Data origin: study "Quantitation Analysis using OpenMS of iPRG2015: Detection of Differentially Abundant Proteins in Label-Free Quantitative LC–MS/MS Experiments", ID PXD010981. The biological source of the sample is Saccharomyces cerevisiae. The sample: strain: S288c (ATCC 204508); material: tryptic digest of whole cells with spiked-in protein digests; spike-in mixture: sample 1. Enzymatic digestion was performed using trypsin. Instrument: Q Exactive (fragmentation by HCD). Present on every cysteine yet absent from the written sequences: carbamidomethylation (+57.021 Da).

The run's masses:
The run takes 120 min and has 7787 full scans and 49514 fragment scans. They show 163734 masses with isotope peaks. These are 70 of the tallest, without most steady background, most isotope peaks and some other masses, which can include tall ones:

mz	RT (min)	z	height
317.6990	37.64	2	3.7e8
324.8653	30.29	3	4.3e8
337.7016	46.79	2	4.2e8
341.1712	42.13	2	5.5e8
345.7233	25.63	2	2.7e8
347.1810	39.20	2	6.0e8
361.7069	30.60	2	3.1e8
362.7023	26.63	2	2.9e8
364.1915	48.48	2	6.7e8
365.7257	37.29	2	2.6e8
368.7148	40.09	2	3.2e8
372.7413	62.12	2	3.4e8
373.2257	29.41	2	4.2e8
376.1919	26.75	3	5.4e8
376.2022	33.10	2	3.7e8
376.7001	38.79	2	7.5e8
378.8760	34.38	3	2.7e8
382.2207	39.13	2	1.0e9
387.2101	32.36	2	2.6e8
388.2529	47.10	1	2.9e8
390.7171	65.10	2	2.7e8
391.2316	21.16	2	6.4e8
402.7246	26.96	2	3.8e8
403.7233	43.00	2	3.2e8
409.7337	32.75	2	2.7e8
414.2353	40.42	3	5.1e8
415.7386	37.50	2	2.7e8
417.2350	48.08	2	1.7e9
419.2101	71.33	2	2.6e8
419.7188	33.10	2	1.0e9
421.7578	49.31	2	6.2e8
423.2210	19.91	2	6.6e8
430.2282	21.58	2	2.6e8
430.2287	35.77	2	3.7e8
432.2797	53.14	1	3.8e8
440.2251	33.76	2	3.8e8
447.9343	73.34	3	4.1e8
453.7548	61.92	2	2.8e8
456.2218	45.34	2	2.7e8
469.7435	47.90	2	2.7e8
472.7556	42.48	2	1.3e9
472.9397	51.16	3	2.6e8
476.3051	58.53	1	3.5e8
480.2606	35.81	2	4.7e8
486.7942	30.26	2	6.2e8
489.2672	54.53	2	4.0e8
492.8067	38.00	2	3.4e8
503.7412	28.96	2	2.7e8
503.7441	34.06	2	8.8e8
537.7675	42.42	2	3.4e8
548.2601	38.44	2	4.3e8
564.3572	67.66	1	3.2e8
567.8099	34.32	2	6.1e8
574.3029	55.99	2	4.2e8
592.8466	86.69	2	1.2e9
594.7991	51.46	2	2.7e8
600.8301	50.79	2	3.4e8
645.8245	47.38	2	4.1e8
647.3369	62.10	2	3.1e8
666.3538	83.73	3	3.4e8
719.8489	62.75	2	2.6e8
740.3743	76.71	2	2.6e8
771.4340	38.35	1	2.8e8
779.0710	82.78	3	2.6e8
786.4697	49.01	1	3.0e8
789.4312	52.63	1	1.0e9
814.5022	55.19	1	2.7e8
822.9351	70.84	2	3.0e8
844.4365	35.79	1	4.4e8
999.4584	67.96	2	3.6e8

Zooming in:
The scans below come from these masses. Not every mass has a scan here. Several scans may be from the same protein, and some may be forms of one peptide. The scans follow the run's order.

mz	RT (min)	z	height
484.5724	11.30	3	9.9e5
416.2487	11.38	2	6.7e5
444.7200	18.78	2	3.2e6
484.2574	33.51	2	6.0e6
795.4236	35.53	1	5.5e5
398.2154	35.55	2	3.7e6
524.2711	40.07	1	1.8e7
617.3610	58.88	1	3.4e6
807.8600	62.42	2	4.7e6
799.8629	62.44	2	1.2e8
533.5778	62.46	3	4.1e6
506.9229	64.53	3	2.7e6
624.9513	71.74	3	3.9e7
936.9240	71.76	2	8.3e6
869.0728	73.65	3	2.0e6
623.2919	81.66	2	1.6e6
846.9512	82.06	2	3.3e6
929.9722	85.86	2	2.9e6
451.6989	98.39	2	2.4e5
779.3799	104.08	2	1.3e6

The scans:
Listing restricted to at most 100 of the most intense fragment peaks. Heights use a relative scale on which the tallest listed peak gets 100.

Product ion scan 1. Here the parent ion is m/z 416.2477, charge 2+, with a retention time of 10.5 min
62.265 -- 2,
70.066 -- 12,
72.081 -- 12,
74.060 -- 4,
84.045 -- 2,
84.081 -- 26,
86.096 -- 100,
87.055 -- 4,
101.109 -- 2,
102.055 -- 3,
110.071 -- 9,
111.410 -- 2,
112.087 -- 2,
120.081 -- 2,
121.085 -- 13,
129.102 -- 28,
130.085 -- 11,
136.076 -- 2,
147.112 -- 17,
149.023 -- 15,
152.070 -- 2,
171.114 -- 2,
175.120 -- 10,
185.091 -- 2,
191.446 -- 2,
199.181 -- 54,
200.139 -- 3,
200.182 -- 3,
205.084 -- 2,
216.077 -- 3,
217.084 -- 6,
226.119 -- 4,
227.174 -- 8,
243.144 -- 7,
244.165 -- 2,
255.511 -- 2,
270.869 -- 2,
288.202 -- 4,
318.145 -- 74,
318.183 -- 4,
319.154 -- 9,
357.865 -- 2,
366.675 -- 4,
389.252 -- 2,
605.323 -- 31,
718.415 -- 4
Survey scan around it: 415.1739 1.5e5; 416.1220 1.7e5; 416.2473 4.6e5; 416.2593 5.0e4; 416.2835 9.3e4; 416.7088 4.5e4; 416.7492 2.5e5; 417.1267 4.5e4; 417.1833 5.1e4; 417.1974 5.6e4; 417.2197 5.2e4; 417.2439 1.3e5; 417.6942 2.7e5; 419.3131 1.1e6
Rank 1: none found

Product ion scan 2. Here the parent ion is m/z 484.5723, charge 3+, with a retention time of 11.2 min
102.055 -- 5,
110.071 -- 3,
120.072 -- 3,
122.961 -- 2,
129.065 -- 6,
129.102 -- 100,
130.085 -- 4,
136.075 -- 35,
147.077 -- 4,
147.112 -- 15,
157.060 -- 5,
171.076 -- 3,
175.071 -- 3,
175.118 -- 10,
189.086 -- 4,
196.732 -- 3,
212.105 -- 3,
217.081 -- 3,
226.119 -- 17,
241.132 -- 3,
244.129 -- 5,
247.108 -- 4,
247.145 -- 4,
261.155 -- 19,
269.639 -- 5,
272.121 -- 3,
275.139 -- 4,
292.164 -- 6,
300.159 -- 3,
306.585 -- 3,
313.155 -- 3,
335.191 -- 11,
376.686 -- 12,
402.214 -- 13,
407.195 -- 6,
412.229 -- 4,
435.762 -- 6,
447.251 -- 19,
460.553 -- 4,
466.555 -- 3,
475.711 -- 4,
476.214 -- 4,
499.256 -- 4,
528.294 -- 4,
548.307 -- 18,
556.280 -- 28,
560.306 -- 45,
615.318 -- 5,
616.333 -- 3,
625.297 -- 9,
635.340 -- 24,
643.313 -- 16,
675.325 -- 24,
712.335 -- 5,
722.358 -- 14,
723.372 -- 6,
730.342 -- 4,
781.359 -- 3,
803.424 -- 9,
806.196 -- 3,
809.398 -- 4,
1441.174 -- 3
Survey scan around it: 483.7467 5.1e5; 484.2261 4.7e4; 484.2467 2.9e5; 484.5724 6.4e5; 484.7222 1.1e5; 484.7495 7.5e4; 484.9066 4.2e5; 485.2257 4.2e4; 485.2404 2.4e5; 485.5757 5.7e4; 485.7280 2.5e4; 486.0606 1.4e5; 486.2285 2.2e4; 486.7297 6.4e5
Rank 1: RPASSGSSSSTSVNK (99%)
Interpreted peaks:
m/z 129.10: y1-H2O
m/z 130.09: y1-NH3
m/z 147.11: y1
m/z 241.13: b5-H2O^2
m/z 244.13: y2-NH3
m/z 261.16: y2
m/z 269.64: b6-H2O^2
m/z 313.16: b7-H2O^2
m/z 412.23: b4
m/z 447.25: y4
m/z 499.26: b5
m/z 548.31: y5
m/z 556.28: b6
m/z 615.32: a7
m/z 625.30: b7-H2O
m/z 635.34: y6
m/z 643.31: b7
m/z 712.34: b8-H2O
m/z 722.36: y7
m/z 730.34: b8
m/z 809.40: y8
Looks chimeric with: YKDPQSTK, charge 2, m/z 483.75; its peaks: b2 292.16, y3 335.19, y5 560.31, y6 675.33, y7 803.42

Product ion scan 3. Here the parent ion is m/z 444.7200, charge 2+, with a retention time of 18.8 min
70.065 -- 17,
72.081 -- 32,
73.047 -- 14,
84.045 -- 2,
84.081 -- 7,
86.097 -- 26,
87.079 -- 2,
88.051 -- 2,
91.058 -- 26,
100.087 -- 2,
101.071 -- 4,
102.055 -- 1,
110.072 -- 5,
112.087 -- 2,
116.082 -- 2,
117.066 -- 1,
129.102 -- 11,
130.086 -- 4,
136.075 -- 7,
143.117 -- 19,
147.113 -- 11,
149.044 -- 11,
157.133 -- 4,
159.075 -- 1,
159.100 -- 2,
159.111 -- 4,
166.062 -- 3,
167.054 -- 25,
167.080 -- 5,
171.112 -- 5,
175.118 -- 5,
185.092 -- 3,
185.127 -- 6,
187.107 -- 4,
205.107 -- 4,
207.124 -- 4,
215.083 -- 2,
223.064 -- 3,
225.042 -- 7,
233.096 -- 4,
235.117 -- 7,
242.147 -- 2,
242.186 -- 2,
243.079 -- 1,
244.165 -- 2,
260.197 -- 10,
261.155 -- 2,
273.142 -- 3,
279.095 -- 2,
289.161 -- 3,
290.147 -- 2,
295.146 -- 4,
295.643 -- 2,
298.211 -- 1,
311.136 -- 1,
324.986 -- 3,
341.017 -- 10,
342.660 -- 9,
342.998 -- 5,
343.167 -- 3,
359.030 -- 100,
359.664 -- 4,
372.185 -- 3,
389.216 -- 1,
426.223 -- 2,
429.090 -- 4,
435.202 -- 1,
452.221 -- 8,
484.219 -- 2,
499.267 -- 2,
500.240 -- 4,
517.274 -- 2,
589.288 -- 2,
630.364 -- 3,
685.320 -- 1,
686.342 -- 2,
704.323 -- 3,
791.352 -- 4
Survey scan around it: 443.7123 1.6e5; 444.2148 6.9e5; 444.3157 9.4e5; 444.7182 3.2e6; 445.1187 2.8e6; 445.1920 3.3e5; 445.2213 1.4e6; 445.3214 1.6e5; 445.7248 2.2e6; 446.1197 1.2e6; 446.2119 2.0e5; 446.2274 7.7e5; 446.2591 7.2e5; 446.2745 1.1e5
Rank 1: YDALHNR (90%)
Interpreted peaks:
m/z 86.10: imm. L/I
m/z 110.07: imm. H
m/z 112.09: imm. R-NH3
m/z 136.08: imm. Y
m/z 175.12: y1
m/z 279.10: b2
m/z 289.16: y2
m/z 426.22: y3

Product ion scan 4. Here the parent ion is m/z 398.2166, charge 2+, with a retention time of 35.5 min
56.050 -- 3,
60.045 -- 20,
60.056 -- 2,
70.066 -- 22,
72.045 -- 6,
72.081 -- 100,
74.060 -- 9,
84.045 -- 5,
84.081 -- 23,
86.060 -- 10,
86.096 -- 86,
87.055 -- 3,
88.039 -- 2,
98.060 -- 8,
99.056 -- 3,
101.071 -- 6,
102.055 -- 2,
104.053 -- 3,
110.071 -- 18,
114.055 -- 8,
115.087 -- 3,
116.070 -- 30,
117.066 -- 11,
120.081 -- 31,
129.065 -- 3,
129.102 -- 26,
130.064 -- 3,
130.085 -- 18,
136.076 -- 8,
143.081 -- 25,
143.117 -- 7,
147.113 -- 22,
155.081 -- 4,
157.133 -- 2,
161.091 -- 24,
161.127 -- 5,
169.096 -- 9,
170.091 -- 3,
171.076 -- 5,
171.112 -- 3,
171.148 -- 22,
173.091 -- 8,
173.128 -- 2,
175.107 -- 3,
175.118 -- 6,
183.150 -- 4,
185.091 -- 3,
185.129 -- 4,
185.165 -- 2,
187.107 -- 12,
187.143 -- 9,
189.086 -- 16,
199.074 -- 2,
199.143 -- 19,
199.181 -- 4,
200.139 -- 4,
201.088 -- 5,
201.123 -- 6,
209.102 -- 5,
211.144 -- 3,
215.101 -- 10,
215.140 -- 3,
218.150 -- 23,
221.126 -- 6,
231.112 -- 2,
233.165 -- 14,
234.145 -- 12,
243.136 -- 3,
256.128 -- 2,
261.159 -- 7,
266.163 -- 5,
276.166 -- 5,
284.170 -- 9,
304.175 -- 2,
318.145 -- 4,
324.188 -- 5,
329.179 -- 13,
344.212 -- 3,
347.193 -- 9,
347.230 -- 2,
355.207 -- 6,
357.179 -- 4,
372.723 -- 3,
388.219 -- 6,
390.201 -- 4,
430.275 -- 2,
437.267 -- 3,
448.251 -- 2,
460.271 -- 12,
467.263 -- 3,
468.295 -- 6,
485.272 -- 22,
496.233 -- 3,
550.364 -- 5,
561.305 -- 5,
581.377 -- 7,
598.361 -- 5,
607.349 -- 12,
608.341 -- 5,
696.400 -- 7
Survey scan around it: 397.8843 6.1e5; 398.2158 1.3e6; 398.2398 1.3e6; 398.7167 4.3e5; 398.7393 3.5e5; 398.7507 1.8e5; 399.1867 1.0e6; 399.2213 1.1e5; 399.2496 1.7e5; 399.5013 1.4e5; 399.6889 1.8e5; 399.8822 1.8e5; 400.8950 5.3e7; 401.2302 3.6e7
Rank 1: STFIEAK (99%)
Interpreted peaks:
m/z 60.05: a1
m/z 74.06: imm. T
m/z 84.05: imm. E-H2O
m/z 84.08: imm. K-NH3
m/z 86.10: imm. L/I
m/z 102.06: imm. E
m/z 120.08: imm. F
m/z 129.10: y1-H2O
m/z 130.09: y1-NH3
m/z 147.11: y1
m/z 161.09: a2
m/z 171.08: b2-H2O
m/z 189.09: b2
m/z 200.14: y2-H2O
m/z 201.12: y2-NH3
m/z 218.15: y2
m/z 304.18: y5^2
m/z 318.15: b3-H2O
m/z 329.18: y3-H2O
m/z 347.19: y3
m/z 390.20: internal FIE
m/z 460.27: y4
m/z 607.35: y5

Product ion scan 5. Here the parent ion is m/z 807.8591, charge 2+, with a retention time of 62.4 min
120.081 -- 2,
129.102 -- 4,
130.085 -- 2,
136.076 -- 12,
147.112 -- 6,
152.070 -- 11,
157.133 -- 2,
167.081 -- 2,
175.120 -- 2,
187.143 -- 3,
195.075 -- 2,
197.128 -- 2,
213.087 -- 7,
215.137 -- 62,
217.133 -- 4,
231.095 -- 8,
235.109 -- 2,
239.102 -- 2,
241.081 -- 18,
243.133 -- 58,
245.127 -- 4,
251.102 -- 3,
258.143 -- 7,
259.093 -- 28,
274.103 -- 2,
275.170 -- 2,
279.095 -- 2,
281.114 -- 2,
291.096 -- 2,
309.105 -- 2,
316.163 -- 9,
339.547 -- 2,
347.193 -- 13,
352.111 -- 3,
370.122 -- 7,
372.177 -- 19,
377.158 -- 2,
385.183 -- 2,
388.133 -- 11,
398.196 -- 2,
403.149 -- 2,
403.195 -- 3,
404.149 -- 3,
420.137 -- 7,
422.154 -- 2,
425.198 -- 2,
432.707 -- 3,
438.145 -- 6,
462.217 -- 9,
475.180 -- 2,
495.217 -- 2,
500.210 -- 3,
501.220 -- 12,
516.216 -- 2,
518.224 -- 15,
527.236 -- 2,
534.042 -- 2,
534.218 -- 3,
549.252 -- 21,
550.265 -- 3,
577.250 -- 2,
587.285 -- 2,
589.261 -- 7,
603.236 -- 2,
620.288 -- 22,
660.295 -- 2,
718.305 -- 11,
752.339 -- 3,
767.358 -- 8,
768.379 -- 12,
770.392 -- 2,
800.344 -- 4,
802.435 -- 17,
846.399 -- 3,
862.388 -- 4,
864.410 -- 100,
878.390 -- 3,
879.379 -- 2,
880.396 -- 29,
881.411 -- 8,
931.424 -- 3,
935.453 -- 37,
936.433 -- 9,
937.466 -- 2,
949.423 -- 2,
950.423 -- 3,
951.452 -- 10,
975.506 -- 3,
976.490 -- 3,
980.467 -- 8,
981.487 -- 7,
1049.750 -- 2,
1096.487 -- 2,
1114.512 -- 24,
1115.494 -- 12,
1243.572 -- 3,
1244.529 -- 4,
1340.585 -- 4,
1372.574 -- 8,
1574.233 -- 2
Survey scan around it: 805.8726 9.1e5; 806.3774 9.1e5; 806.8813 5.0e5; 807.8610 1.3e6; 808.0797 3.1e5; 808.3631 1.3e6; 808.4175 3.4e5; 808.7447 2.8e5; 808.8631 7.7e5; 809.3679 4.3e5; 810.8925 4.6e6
Rank 1: not identified

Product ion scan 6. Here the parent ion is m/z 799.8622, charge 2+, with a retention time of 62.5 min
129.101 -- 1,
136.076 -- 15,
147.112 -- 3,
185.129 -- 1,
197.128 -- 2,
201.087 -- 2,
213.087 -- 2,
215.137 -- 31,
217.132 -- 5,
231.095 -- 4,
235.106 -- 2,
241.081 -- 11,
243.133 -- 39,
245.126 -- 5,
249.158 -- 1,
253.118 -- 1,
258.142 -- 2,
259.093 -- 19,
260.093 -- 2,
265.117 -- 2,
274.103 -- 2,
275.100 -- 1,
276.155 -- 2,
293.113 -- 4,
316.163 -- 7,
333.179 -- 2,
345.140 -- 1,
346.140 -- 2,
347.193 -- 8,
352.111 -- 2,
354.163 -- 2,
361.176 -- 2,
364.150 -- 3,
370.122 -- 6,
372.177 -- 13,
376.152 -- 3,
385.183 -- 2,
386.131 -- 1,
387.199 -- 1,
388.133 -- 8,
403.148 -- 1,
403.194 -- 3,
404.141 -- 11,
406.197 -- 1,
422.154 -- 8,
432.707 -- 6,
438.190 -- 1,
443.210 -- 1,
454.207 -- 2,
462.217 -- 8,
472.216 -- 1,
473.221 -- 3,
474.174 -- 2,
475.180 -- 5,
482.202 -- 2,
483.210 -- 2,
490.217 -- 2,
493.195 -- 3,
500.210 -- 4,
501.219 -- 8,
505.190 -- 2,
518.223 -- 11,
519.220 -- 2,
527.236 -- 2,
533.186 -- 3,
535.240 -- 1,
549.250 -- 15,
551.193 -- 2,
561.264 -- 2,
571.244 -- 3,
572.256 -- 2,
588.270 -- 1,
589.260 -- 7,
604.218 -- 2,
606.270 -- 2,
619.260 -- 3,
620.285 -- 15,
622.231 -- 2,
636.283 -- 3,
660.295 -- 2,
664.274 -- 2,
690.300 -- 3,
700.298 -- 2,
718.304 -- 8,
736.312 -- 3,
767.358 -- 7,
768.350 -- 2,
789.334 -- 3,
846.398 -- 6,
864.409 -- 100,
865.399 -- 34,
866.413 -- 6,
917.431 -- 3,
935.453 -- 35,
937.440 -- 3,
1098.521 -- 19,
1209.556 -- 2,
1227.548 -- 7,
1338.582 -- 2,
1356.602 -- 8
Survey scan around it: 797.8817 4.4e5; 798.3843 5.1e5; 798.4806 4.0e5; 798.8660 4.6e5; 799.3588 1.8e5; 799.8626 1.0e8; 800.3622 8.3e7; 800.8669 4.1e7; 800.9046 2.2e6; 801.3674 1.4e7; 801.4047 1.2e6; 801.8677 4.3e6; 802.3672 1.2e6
Rank 1: LEEEYAPFASDAEK (99%)
Interpreted peaks:
m/z 129.10: y1-H2O
m/z 136.08: imm. Y
m/z 147.11: y1
m/z 201.09: internal AE
m/z 215.14: a2
m/z 217.13: internal PF-CO
m/z 231.10: internal EE-CO
m/z 235.11: internal YA
m/z 241.08: internal EE-H2O
m/z 243.13: b2
m/z 245.13: internal PF
m/z 258.14: y2-H2O
m/z 259.09: internal EE
m/z 265.12: internal EY-CO
m/z 274.10: internal ASD
m/z 275.10: internal EY-H2O
m/z 276.16: y2
m/z 293.11: internal EY
m/z 316.16: internal APF
m/z 345.14: internal ASDA
m/z 346.14: internal EYA-H2O
m/z 347.19: y3
m/z 354.16: b3-H2O
m/z 364.15: internal EYA
m/z 370.12: internal EEE-H2O
m/z 372.18: b3
m/z 387.20: internal APFA
m/z 388.13: internal EEE
m/z 403.15: internal SDAE
m/z 403.19: internal PFAS
m/z 404.14: internal EEY-H2O
m/z 422.15: internal EEY
m/z 432.71: y8^2
m/z 462.22: y4
m/z 473.22: a4
m/z 483.21: b4-H2O
m/z 493.20: internal EEYA
m/z 501.22: b4
m/z 518.22: internal PFASD
m/z 549.25: y5
m/z 589.26: internal PFASDA
m/z 620.29: y6
m/z 636.28: a5
m/z 664.27: b5
m/z 767.36: y7
m/z 846.40: y8-H2O
m/z 864.41: y8
m/z 917.43: y9-H2O
m/z 935.45: y9
m/z 1098.52: y10
m/z 1209.56: y11-H2O
m/z 1227.55: y11
m/z 1338.58: y12-H2O
m/z 1356.60: y12

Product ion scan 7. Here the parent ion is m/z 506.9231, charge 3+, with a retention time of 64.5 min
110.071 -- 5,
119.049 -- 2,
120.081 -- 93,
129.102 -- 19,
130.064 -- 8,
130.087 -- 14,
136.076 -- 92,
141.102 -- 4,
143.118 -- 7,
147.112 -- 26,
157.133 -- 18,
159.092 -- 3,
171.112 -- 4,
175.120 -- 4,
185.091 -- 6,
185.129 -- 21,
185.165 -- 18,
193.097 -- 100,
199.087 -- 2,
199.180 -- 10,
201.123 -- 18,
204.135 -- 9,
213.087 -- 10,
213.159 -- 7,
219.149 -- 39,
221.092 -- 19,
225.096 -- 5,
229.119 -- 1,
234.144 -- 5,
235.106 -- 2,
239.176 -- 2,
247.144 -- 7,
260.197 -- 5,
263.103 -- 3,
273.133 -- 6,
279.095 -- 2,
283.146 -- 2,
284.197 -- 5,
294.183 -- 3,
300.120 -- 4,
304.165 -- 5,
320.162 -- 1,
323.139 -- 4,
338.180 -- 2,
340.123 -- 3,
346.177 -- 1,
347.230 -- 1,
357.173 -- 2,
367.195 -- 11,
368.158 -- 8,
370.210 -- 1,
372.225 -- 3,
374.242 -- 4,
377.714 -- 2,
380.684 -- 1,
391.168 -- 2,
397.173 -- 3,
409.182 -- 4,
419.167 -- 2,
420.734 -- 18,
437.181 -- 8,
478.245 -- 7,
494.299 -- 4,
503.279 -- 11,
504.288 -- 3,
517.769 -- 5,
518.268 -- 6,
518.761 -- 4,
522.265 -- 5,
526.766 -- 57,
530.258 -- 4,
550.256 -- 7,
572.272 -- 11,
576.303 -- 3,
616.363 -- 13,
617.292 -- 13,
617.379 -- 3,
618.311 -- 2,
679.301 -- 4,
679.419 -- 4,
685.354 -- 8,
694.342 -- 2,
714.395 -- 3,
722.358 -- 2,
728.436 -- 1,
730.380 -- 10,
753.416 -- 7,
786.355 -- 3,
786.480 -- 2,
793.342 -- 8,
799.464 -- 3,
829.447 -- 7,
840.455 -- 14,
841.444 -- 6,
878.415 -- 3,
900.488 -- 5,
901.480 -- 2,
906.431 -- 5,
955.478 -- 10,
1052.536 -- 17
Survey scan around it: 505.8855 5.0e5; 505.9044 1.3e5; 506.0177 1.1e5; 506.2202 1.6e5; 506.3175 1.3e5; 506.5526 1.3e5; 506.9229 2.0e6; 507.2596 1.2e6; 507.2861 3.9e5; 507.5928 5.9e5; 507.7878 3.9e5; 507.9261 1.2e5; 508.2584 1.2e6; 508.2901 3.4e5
Rank 1: GYFVPDSHIENLK (99%)
Interpreted peaks:
m/z 110.07: imm. H
m/z 120.08: imm. F
m/z 129.10: y1-H2O
m/z 130.09: y1-NH3
m/z 136.08: imm. Y
m/z 147.11: y1
m/z 185.09: internal PD-CO
m/z 193.10: a2
m/z 213.09: internal PD
m/z 219.15: internal FV-CO
m/z 221.09: b2
m/z 225.10: internal SH
m/z 247.14: internal FV
m/z 260.20: y2
m/z 300.12: internal PDS
m/z 338.18: internal SHI
m/z 340.12: internal DSH
m/z 357.17: internal IEN
m/z 368.16: b3
m/z 374.24: y3
m/z 420.73: y7^2
m/z 478.25: y8^2
m/z 503.28: y4
m/z 517.77: y9-H2O^2
m/z 518.27: y9-NH3^2
m/z 526.77: y9^2
m/z 550.26: internal PDSHI
m/z 576.30: y10^2
m/z 616.36: y5
m/z 679.30: b6
m/z 722.36: y12-H2O^2
m/z 753.42: y6
m/z 840.46: y7
m/z 955.48: y8
m/z 1052.54: y9

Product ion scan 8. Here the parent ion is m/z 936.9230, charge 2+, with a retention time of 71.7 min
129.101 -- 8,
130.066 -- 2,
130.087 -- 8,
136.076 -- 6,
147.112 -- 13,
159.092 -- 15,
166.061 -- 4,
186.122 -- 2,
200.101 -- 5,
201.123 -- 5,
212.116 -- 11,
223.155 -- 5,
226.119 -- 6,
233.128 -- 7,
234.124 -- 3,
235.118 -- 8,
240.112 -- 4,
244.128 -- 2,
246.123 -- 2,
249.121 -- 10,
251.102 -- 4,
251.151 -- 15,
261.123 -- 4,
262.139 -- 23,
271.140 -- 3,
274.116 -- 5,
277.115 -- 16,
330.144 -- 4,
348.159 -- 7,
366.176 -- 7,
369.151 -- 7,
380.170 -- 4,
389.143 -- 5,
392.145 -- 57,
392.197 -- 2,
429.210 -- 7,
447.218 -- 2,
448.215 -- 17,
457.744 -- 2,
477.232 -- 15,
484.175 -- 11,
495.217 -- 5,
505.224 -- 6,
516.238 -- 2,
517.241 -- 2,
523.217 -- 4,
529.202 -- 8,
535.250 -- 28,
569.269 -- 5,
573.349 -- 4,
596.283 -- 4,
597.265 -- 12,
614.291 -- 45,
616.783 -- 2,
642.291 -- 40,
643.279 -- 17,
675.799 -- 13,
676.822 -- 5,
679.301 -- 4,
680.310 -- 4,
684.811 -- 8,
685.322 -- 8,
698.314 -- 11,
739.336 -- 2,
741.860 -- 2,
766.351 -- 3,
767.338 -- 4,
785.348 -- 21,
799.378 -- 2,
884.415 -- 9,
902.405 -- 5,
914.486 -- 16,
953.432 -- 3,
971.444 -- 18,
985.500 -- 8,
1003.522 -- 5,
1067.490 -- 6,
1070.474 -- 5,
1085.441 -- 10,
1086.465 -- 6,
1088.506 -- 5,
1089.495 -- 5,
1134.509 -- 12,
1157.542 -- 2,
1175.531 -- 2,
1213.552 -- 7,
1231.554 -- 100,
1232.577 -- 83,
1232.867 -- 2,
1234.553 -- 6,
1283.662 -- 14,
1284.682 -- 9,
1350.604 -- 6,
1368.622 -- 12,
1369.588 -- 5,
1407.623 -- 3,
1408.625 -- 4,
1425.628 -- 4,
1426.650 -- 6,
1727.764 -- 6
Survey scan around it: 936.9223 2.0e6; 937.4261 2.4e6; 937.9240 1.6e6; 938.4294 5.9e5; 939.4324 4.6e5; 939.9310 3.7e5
Rank 1: FEDIHPYSVSYSWDK (99%)
Interpreted peaks:
m/z 129.10: y1-H2O
m/z 130.09: y1-NH3
m/z 136.08: imm. Y
m/z 147.11: y1
m/z 159.09: imm. W
m/z 223.16: internal IH-CO
m/z 233.13: internal PY-CO
m/z 235.12: internal HP
m/z 244.13: y2-H2O
m/z 246.12: internal SW-CO
m/z 249.12: a2
m/z 251.10: internal YS
m/z 251.15: internal IH
m/z 261.12: internal PY
m/z 262.14: y2
m/z 274.12: internal SW
m/z 277.12: b2
m/z 366.18: internal DIH
m/z 389.14: internal SWD
m/z 392.15: b3
m/z 448.22: y3
m/z 477.23: a4
m/z 495.22: b8^2
m/z 505.22: b4
m/z 517.24: y4-H2O
m/z 535.25: y4
m/z 614.29: a5
m/z 642.29: b5
m/z 675.80: y11-H2O^2
m/z 680.31: y5-H2O
m/z 684.81: y11^2
m/z 698.31: y5
m/z 739.34: b6
m/z 767.34: y6-H2O
m/z 785.35: y6
m/z 884.42: y7
m/z 902.41: b7
m/z 953.43: y8-H2O
m/z 971.44: y8
m/z 1070.47: b9-H2O
m/z 1088.51: b9
m/z 1134.51: y9
m/z 1157.54: b10-H2O
m/z 1175.53: b10
m/z 1213.55: y10-H2O
m/z 1231.55: y10
m/z 1350.60: y11-H2O
m/z 1368.62: y11
m/z 1407.62: b12-H2O
m/z 1408.63: b12-H2O isotope
m/z 1425.63: b12

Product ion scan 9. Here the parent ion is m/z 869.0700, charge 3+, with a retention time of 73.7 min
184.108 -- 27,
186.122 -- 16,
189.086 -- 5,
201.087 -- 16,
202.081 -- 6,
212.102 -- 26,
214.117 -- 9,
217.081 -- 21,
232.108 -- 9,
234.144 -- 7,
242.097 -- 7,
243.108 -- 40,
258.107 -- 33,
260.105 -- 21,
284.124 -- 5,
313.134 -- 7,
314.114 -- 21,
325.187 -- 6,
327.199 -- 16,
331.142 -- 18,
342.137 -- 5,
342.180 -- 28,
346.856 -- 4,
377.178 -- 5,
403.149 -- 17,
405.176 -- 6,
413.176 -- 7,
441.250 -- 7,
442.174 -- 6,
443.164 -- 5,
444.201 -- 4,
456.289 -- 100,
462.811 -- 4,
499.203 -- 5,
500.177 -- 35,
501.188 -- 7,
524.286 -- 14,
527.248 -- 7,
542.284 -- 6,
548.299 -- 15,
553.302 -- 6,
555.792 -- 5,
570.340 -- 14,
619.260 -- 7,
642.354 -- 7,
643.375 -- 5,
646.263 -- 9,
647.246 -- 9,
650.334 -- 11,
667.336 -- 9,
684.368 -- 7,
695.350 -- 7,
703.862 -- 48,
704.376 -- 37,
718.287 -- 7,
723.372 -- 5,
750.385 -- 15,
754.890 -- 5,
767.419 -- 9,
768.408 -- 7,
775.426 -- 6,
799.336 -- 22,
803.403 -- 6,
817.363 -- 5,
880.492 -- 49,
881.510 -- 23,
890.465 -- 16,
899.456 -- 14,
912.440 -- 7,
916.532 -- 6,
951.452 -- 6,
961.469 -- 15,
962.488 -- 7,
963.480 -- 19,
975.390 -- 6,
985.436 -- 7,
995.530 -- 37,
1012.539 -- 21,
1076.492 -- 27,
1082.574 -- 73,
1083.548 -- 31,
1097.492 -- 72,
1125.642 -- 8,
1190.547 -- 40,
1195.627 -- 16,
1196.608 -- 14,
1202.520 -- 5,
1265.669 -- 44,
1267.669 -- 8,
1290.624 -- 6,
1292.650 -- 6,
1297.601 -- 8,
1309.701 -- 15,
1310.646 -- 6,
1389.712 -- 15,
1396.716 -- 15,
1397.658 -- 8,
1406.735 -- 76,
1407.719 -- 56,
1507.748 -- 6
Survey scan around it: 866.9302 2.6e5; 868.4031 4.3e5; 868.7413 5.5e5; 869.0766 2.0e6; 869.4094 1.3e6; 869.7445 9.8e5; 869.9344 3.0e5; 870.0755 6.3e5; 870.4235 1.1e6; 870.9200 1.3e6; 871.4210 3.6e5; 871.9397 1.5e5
Rank 1: SEADPEGLSNSN[Deamidated]IVNDADNINSISK isolated at M+1 (30%); or SEADPEGLSNSNIVNDADNINSISK isolated at M+2 (25%); or SEADPEGLSN[Deamidated]SNIVNDADNINSISK isolated at M+1 (20%)
Either deamidation, or the instrument picked a heavier isotope.
Interpreted peaks, taking the likeliest candidate:
m/z 189.09: a2
m/z 217.08: b2
m/z 234.14: y2
m/z 403.15: b4
m/z 548.30: y5
m/z 643.38: y6-H2O
m/z 750.39: y14-H2O^2
m/z 775.43: y7
m/z 799.34: b8
m/z 890.47: y8
m/z 951.45: y18-NH3^2
m/z 1190.55: y11

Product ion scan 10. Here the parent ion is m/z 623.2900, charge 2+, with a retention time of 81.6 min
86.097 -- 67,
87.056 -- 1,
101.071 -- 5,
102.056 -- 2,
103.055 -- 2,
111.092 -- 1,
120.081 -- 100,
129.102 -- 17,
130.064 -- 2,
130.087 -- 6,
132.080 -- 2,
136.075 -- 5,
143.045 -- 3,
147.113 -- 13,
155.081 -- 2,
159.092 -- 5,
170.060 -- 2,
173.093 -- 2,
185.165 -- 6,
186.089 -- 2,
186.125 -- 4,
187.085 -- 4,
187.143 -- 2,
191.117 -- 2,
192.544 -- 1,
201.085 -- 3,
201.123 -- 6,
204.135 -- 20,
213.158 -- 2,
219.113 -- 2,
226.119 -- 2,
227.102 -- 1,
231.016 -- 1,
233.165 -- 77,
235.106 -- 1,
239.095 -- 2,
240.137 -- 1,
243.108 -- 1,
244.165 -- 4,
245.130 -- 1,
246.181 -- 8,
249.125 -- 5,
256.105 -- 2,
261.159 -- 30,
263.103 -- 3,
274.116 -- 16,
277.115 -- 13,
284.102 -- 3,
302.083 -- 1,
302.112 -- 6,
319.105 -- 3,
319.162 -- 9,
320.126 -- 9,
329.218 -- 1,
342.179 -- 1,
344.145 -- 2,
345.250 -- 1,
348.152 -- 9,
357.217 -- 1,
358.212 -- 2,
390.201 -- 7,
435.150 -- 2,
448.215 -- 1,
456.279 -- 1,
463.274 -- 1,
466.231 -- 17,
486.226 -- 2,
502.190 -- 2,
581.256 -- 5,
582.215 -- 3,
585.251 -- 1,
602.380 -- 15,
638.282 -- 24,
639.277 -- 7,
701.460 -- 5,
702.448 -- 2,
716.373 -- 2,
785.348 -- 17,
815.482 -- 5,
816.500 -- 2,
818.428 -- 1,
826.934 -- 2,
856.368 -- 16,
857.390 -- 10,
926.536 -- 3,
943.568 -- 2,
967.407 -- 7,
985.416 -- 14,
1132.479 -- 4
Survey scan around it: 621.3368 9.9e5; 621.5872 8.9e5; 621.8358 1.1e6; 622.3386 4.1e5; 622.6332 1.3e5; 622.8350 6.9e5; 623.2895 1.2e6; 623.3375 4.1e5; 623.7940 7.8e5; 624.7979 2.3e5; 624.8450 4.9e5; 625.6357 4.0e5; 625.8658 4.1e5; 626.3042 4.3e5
Rank 1: LFEAFGDFDGK (99%)
Interpreted peaks:
m/z 86.10: imm. L/I
m/z 102.06: imm. E
m/z 120.08: imm. F
m/z 129.10: y1-H2O
m/z 130.09: y1-NH3
m/z 147.11: y1
m/z 173.09: internal EA-CO
m/z 186.13: y2-H2O
m/z 191.12: internal AF-CO
m/z 201.09: internal EA
m/z 204.14: y2
m/z 219.11: internal AF
m/z 233.17: a2
m/z 235.11: internal DF-CO
m/z 261.16: b2
m/z 263.10: internal DF
m/z 319.16: y3
m/z 320.13: internal FGD
m/z 348.15: internal FEA
m/z 390.20: b3
m/z 435.15: internal GDFD
m/z 448.22: y4-H2O
m/z 466.23: y4
m/z 581.26: y5
m/z 638.28: y6
m/z 785.35: y7
m/z 856.37: y8
m/z 967.41: y9-H2O
m/z 985.42: y9
m/z 1132.48: y10

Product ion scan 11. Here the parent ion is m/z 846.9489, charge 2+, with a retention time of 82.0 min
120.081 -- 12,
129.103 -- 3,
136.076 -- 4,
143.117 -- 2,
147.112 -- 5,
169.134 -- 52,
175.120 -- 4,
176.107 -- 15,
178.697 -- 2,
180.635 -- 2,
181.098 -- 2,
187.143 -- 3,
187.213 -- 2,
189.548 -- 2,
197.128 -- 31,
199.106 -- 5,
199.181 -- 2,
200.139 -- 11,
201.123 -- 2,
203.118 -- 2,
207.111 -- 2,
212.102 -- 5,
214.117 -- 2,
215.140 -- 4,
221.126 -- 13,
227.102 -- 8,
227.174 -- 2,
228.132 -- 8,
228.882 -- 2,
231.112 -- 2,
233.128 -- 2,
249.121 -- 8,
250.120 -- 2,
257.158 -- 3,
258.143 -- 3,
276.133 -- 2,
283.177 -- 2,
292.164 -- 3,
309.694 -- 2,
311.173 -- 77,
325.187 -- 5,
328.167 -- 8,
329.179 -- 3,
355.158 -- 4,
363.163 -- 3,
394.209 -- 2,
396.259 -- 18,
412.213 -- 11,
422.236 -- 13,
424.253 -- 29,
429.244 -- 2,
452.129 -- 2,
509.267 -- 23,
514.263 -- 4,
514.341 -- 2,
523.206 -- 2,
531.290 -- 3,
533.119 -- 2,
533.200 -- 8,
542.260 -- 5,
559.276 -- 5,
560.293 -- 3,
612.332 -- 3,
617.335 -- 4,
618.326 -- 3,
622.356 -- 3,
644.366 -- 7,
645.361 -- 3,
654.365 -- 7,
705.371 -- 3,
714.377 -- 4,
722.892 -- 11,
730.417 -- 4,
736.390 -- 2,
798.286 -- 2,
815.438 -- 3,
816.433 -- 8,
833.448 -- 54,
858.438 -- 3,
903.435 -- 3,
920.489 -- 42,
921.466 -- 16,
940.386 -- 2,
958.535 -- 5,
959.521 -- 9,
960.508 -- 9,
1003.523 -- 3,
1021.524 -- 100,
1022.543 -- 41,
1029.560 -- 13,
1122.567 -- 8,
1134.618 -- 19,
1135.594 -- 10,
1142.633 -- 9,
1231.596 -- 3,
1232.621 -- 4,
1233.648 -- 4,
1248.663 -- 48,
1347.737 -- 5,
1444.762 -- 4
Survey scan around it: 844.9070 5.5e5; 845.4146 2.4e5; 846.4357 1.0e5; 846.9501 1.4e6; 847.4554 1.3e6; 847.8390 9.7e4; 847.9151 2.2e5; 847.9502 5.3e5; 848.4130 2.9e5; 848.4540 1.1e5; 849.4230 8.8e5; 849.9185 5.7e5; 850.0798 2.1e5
Rank 1: FTPVNITSPNLSFQK (99%)
Interpreted peaks:
m/z 120.08: imm. F
m/z 129.10: y1-H2O
m/z 147.11: y1
m/z 169.13: internal PV-CO
m/z 181.10: internal TP-H2O
m/z 187.14: internal IT-CO
m/z 197.13: internal PV
m/z 199.11: internal TP
m/z 200.14: internal NI-CO
m/z 201.12: internal LS
m/z 212.10: internal PN
m/z 214.12: internal VN
m/z 215.14: internal IT
m/z 221.13: a2
m/z 228.13: internal NI
m/z 231.11: b2-H2O
m/z 249.12: b2
m/z 257.16: y2-H2O
m/z 258.14: y2-NH3
m/z 276.13: internal FQ
m/z 311.17: internal PVN
m/z 325.19: internal PNL
m/z 328.17: b3-H2O
m/z 329.18: internal NIT
m/z 363.16: internal SFQ
m/z 422.24: y3
m/z 424.25: internal PVNI
m/z 509.27: y4
m/z 542.26: b5-NH3
m/z 612.33: internal PVNITS
m/z 622.36: y5
m/z 654.37: b6-H2O
m/z 714.38: y13-NH3^2
m/z 722.89: y13^2
m/z 736.39: y6
m/z 815.44: y7-H2O
m/z 816.43: y7-NH3
m/z 833.45: y7
m/z 920.49: y8
m/z 1003.52: y9-H2O
m/z 1021.52: y9
m/z 1134.62: y10
m/z 1248.66: y11
m/z 1347.74: y12
m/z 1444.76: y13

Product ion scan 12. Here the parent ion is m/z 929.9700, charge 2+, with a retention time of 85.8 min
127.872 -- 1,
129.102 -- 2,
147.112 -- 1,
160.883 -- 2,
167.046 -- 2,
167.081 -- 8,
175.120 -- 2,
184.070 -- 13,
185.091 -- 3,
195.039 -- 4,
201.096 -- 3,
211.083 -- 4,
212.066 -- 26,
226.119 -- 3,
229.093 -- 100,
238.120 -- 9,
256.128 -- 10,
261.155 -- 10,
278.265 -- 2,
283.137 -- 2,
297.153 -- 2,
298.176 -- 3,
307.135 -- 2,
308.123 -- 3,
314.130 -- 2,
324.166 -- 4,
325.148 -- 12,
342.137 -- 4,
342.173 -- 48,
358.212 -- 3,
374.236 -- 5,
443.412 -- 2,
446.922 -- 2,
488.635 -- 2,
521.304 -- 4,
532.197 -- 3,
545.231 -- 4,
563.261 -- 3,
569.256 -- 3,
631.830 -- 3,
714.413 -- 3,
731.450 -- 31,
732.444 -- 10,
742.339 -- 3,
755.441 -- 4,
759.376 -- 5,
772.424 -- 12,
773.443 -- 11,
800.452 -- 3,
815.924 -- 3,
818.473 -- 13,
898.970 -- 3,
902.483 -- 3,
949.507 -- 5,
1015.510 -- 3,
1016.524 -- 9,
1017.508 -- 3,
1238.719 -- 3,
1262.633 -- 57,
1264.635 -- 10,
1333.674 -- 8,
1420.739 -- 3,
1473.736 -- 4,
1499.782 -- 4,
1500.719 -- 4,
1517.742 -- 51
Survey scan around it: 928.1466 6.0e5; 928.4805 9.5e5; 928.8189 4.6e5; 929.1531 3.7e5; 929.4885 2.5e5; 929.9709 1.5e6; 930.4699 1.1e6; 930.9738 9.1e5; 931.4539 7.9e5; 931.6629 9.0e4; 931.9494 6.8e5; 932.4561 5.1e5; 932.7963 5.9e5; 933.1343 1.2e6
Rank 1: NNLPSAPSEMSPLFLNK (99%)
Interpreted peaks:
m/z 129.10: y1-H2O
m/z 147.11: y1
m/z 167.08: internal PS-H2O
m/z 185.09: internal PS
m/z 201.10: a2
m/z 211.08: b2-H2O
m/z 212.07: b2-NH3
m/z 229.09: b2
m/z 256.13: internal PSA
m/z 261.16: y2
m/z 298.18: internal LPS
m/z 314.13: internal PSE
m/z 324.17: b3-H2O
m/z 325.15: b3-NH3
m/z 342.17: b3
m/z 358.21: internal PLF
m/z 374.24: y3
m/z 521.30: y4
m/z 569.26: internal PSAPSE
m/z 631.83: y11^2
m/z 714.41: y6-NH3
m/z 731.45: y6
m/z 759.38: y14^2
m/z 800.45: y7-H2O
m/z 815.92: y15^2
m/z 818.47: y7
m/z 949.51: y8
m/z 1262.63: y11
m/z 1333.67: y12
m/z 1420.74: y13
m/z 1499.78: y14-H2O
m/z 1500.72: y14-NH3
m/z 1517.74: y14

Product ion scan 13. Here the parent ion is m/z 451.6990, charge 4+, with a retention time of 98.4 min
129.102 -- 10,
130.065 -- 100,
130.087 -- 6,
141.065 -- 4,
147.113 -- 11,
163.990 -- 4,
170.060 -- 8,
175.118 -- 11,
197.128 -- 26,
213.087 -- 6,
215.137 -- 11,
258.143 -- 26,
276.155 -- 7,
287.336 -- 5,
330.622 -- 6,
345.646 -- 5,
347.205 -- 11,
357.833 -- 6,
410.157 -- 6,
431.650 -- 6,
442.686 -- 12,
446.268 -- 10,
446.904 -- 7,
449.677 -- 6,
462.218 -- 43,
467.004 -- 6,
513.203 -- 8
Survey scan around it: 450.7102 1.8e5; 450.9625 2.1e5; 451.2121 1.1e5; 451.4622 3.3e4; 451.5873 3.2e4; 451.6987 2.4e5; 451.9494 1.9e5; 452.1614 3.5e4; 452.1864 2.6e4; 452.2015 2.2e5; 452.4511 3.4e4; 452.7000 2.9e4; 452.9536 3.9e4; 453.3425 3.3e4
Rank 1: no confident match

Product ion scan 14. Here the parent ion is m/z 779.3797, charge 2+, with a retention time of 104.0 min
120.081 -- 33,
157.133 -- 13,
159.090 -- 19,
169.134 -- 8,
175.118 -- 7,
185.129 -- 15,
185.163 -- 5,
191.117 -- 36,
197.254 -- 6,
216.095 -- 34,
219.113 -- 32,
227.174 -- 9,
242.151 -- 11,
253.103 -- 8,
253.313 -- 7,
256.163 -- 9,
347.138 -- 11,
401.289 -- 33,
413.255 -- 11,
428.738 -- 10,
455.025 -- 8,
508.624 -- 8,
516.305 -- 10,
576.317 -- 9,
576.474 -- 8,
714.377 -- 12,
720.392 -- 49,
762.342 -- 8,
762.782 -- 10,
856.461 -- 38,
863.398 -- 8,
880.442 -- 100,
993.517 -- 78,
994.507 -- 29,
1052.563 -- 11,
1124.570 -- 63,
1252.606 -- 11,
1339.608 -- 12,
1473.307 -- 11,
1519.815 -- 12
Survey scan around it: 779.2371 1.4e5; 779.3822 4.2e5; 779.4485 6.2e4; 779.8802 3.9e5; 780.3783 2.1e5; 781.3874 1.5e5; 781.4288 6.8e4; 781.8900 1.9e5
Rank 1: AFSQMICGFDLLR (99%)
Interpreted peaks:
m/z 120.08: imm. F
m/z 175.12: y1
m/z 191.12: a2
m/z 216.10: internal SQ
m/z 219.11: b2
m/z 227.17: internal LL
m/z 347.14: internal SQM
m/z 401.29: y3
m/z 516.31: y4
m/z 720.39: y6
m/z 863.40: y7-NH3
m/z 880.44: y7
m/z 993.52: y8
m/z 1124.57: y9
m/z 1252.61: y10

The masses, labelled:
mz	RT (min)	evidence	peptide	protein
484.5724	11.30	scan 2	RPASSGSSSSTSVNK	VIP1
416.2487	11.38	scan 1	unknown	-
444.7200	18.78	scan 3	YDALHNR	VIP1
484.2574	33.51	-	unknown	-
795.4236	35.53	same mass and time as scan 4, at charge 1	STFIEAK	VIP1
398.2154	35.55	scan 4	STFIEAK	VIP1
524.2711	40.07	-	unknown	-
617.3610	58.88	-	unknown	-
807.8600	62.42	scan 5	unknown	-
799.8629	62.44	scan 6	LEEEYAPFASDAEK	SSE1
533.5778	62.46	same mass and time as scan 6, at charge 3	LEEEYAPFASDAEK	SSE1
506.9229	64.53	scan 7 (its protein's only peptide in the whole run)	GYFVPDSHIENLK	EPT1 (rests on one peptide)
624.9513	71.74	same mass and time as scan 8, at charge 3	FEDIHPYSVSYSWDK	SSE1
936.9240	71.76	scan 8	FEDIHPYSVSYSWDK	SSE1
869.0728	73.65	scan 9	SEADPEGLSNSN[Deamidated]IVNDADNINSISK isolated at M+1 (only a guess)	VIP1, if the peptide is right
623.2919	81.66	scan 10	LFEAFGDFDGK	ARO10
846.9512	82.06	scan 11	FTPVNITSPNLSFQK	VIP1
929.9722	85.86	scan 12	NNLPSAPSEMSPLFLNK	VIP1
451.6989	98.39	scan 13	unknown	-
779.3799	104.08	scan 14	AFSQMICGFDLLR	VIP1

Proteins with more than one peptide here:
- Scans 2, 3, 4, 11, 12 and 14: 6 peptides of Inositol hexakisphosphate and diphosphoinositol-pentakisphosphate kinase (VIP1, Q06685). These scans cover residues 21-37, 466-478, 510-516, 832-838, 1100-1114 and 1129-1143 of its 1146 residues. Scan 9 may belong here too.
- Scans 6 and 8: 2 peptides of Heat shock protein homolog SSE1 (SSE1, P32589). These scans cover residues 394-408 and 585-598 of its 693 residues.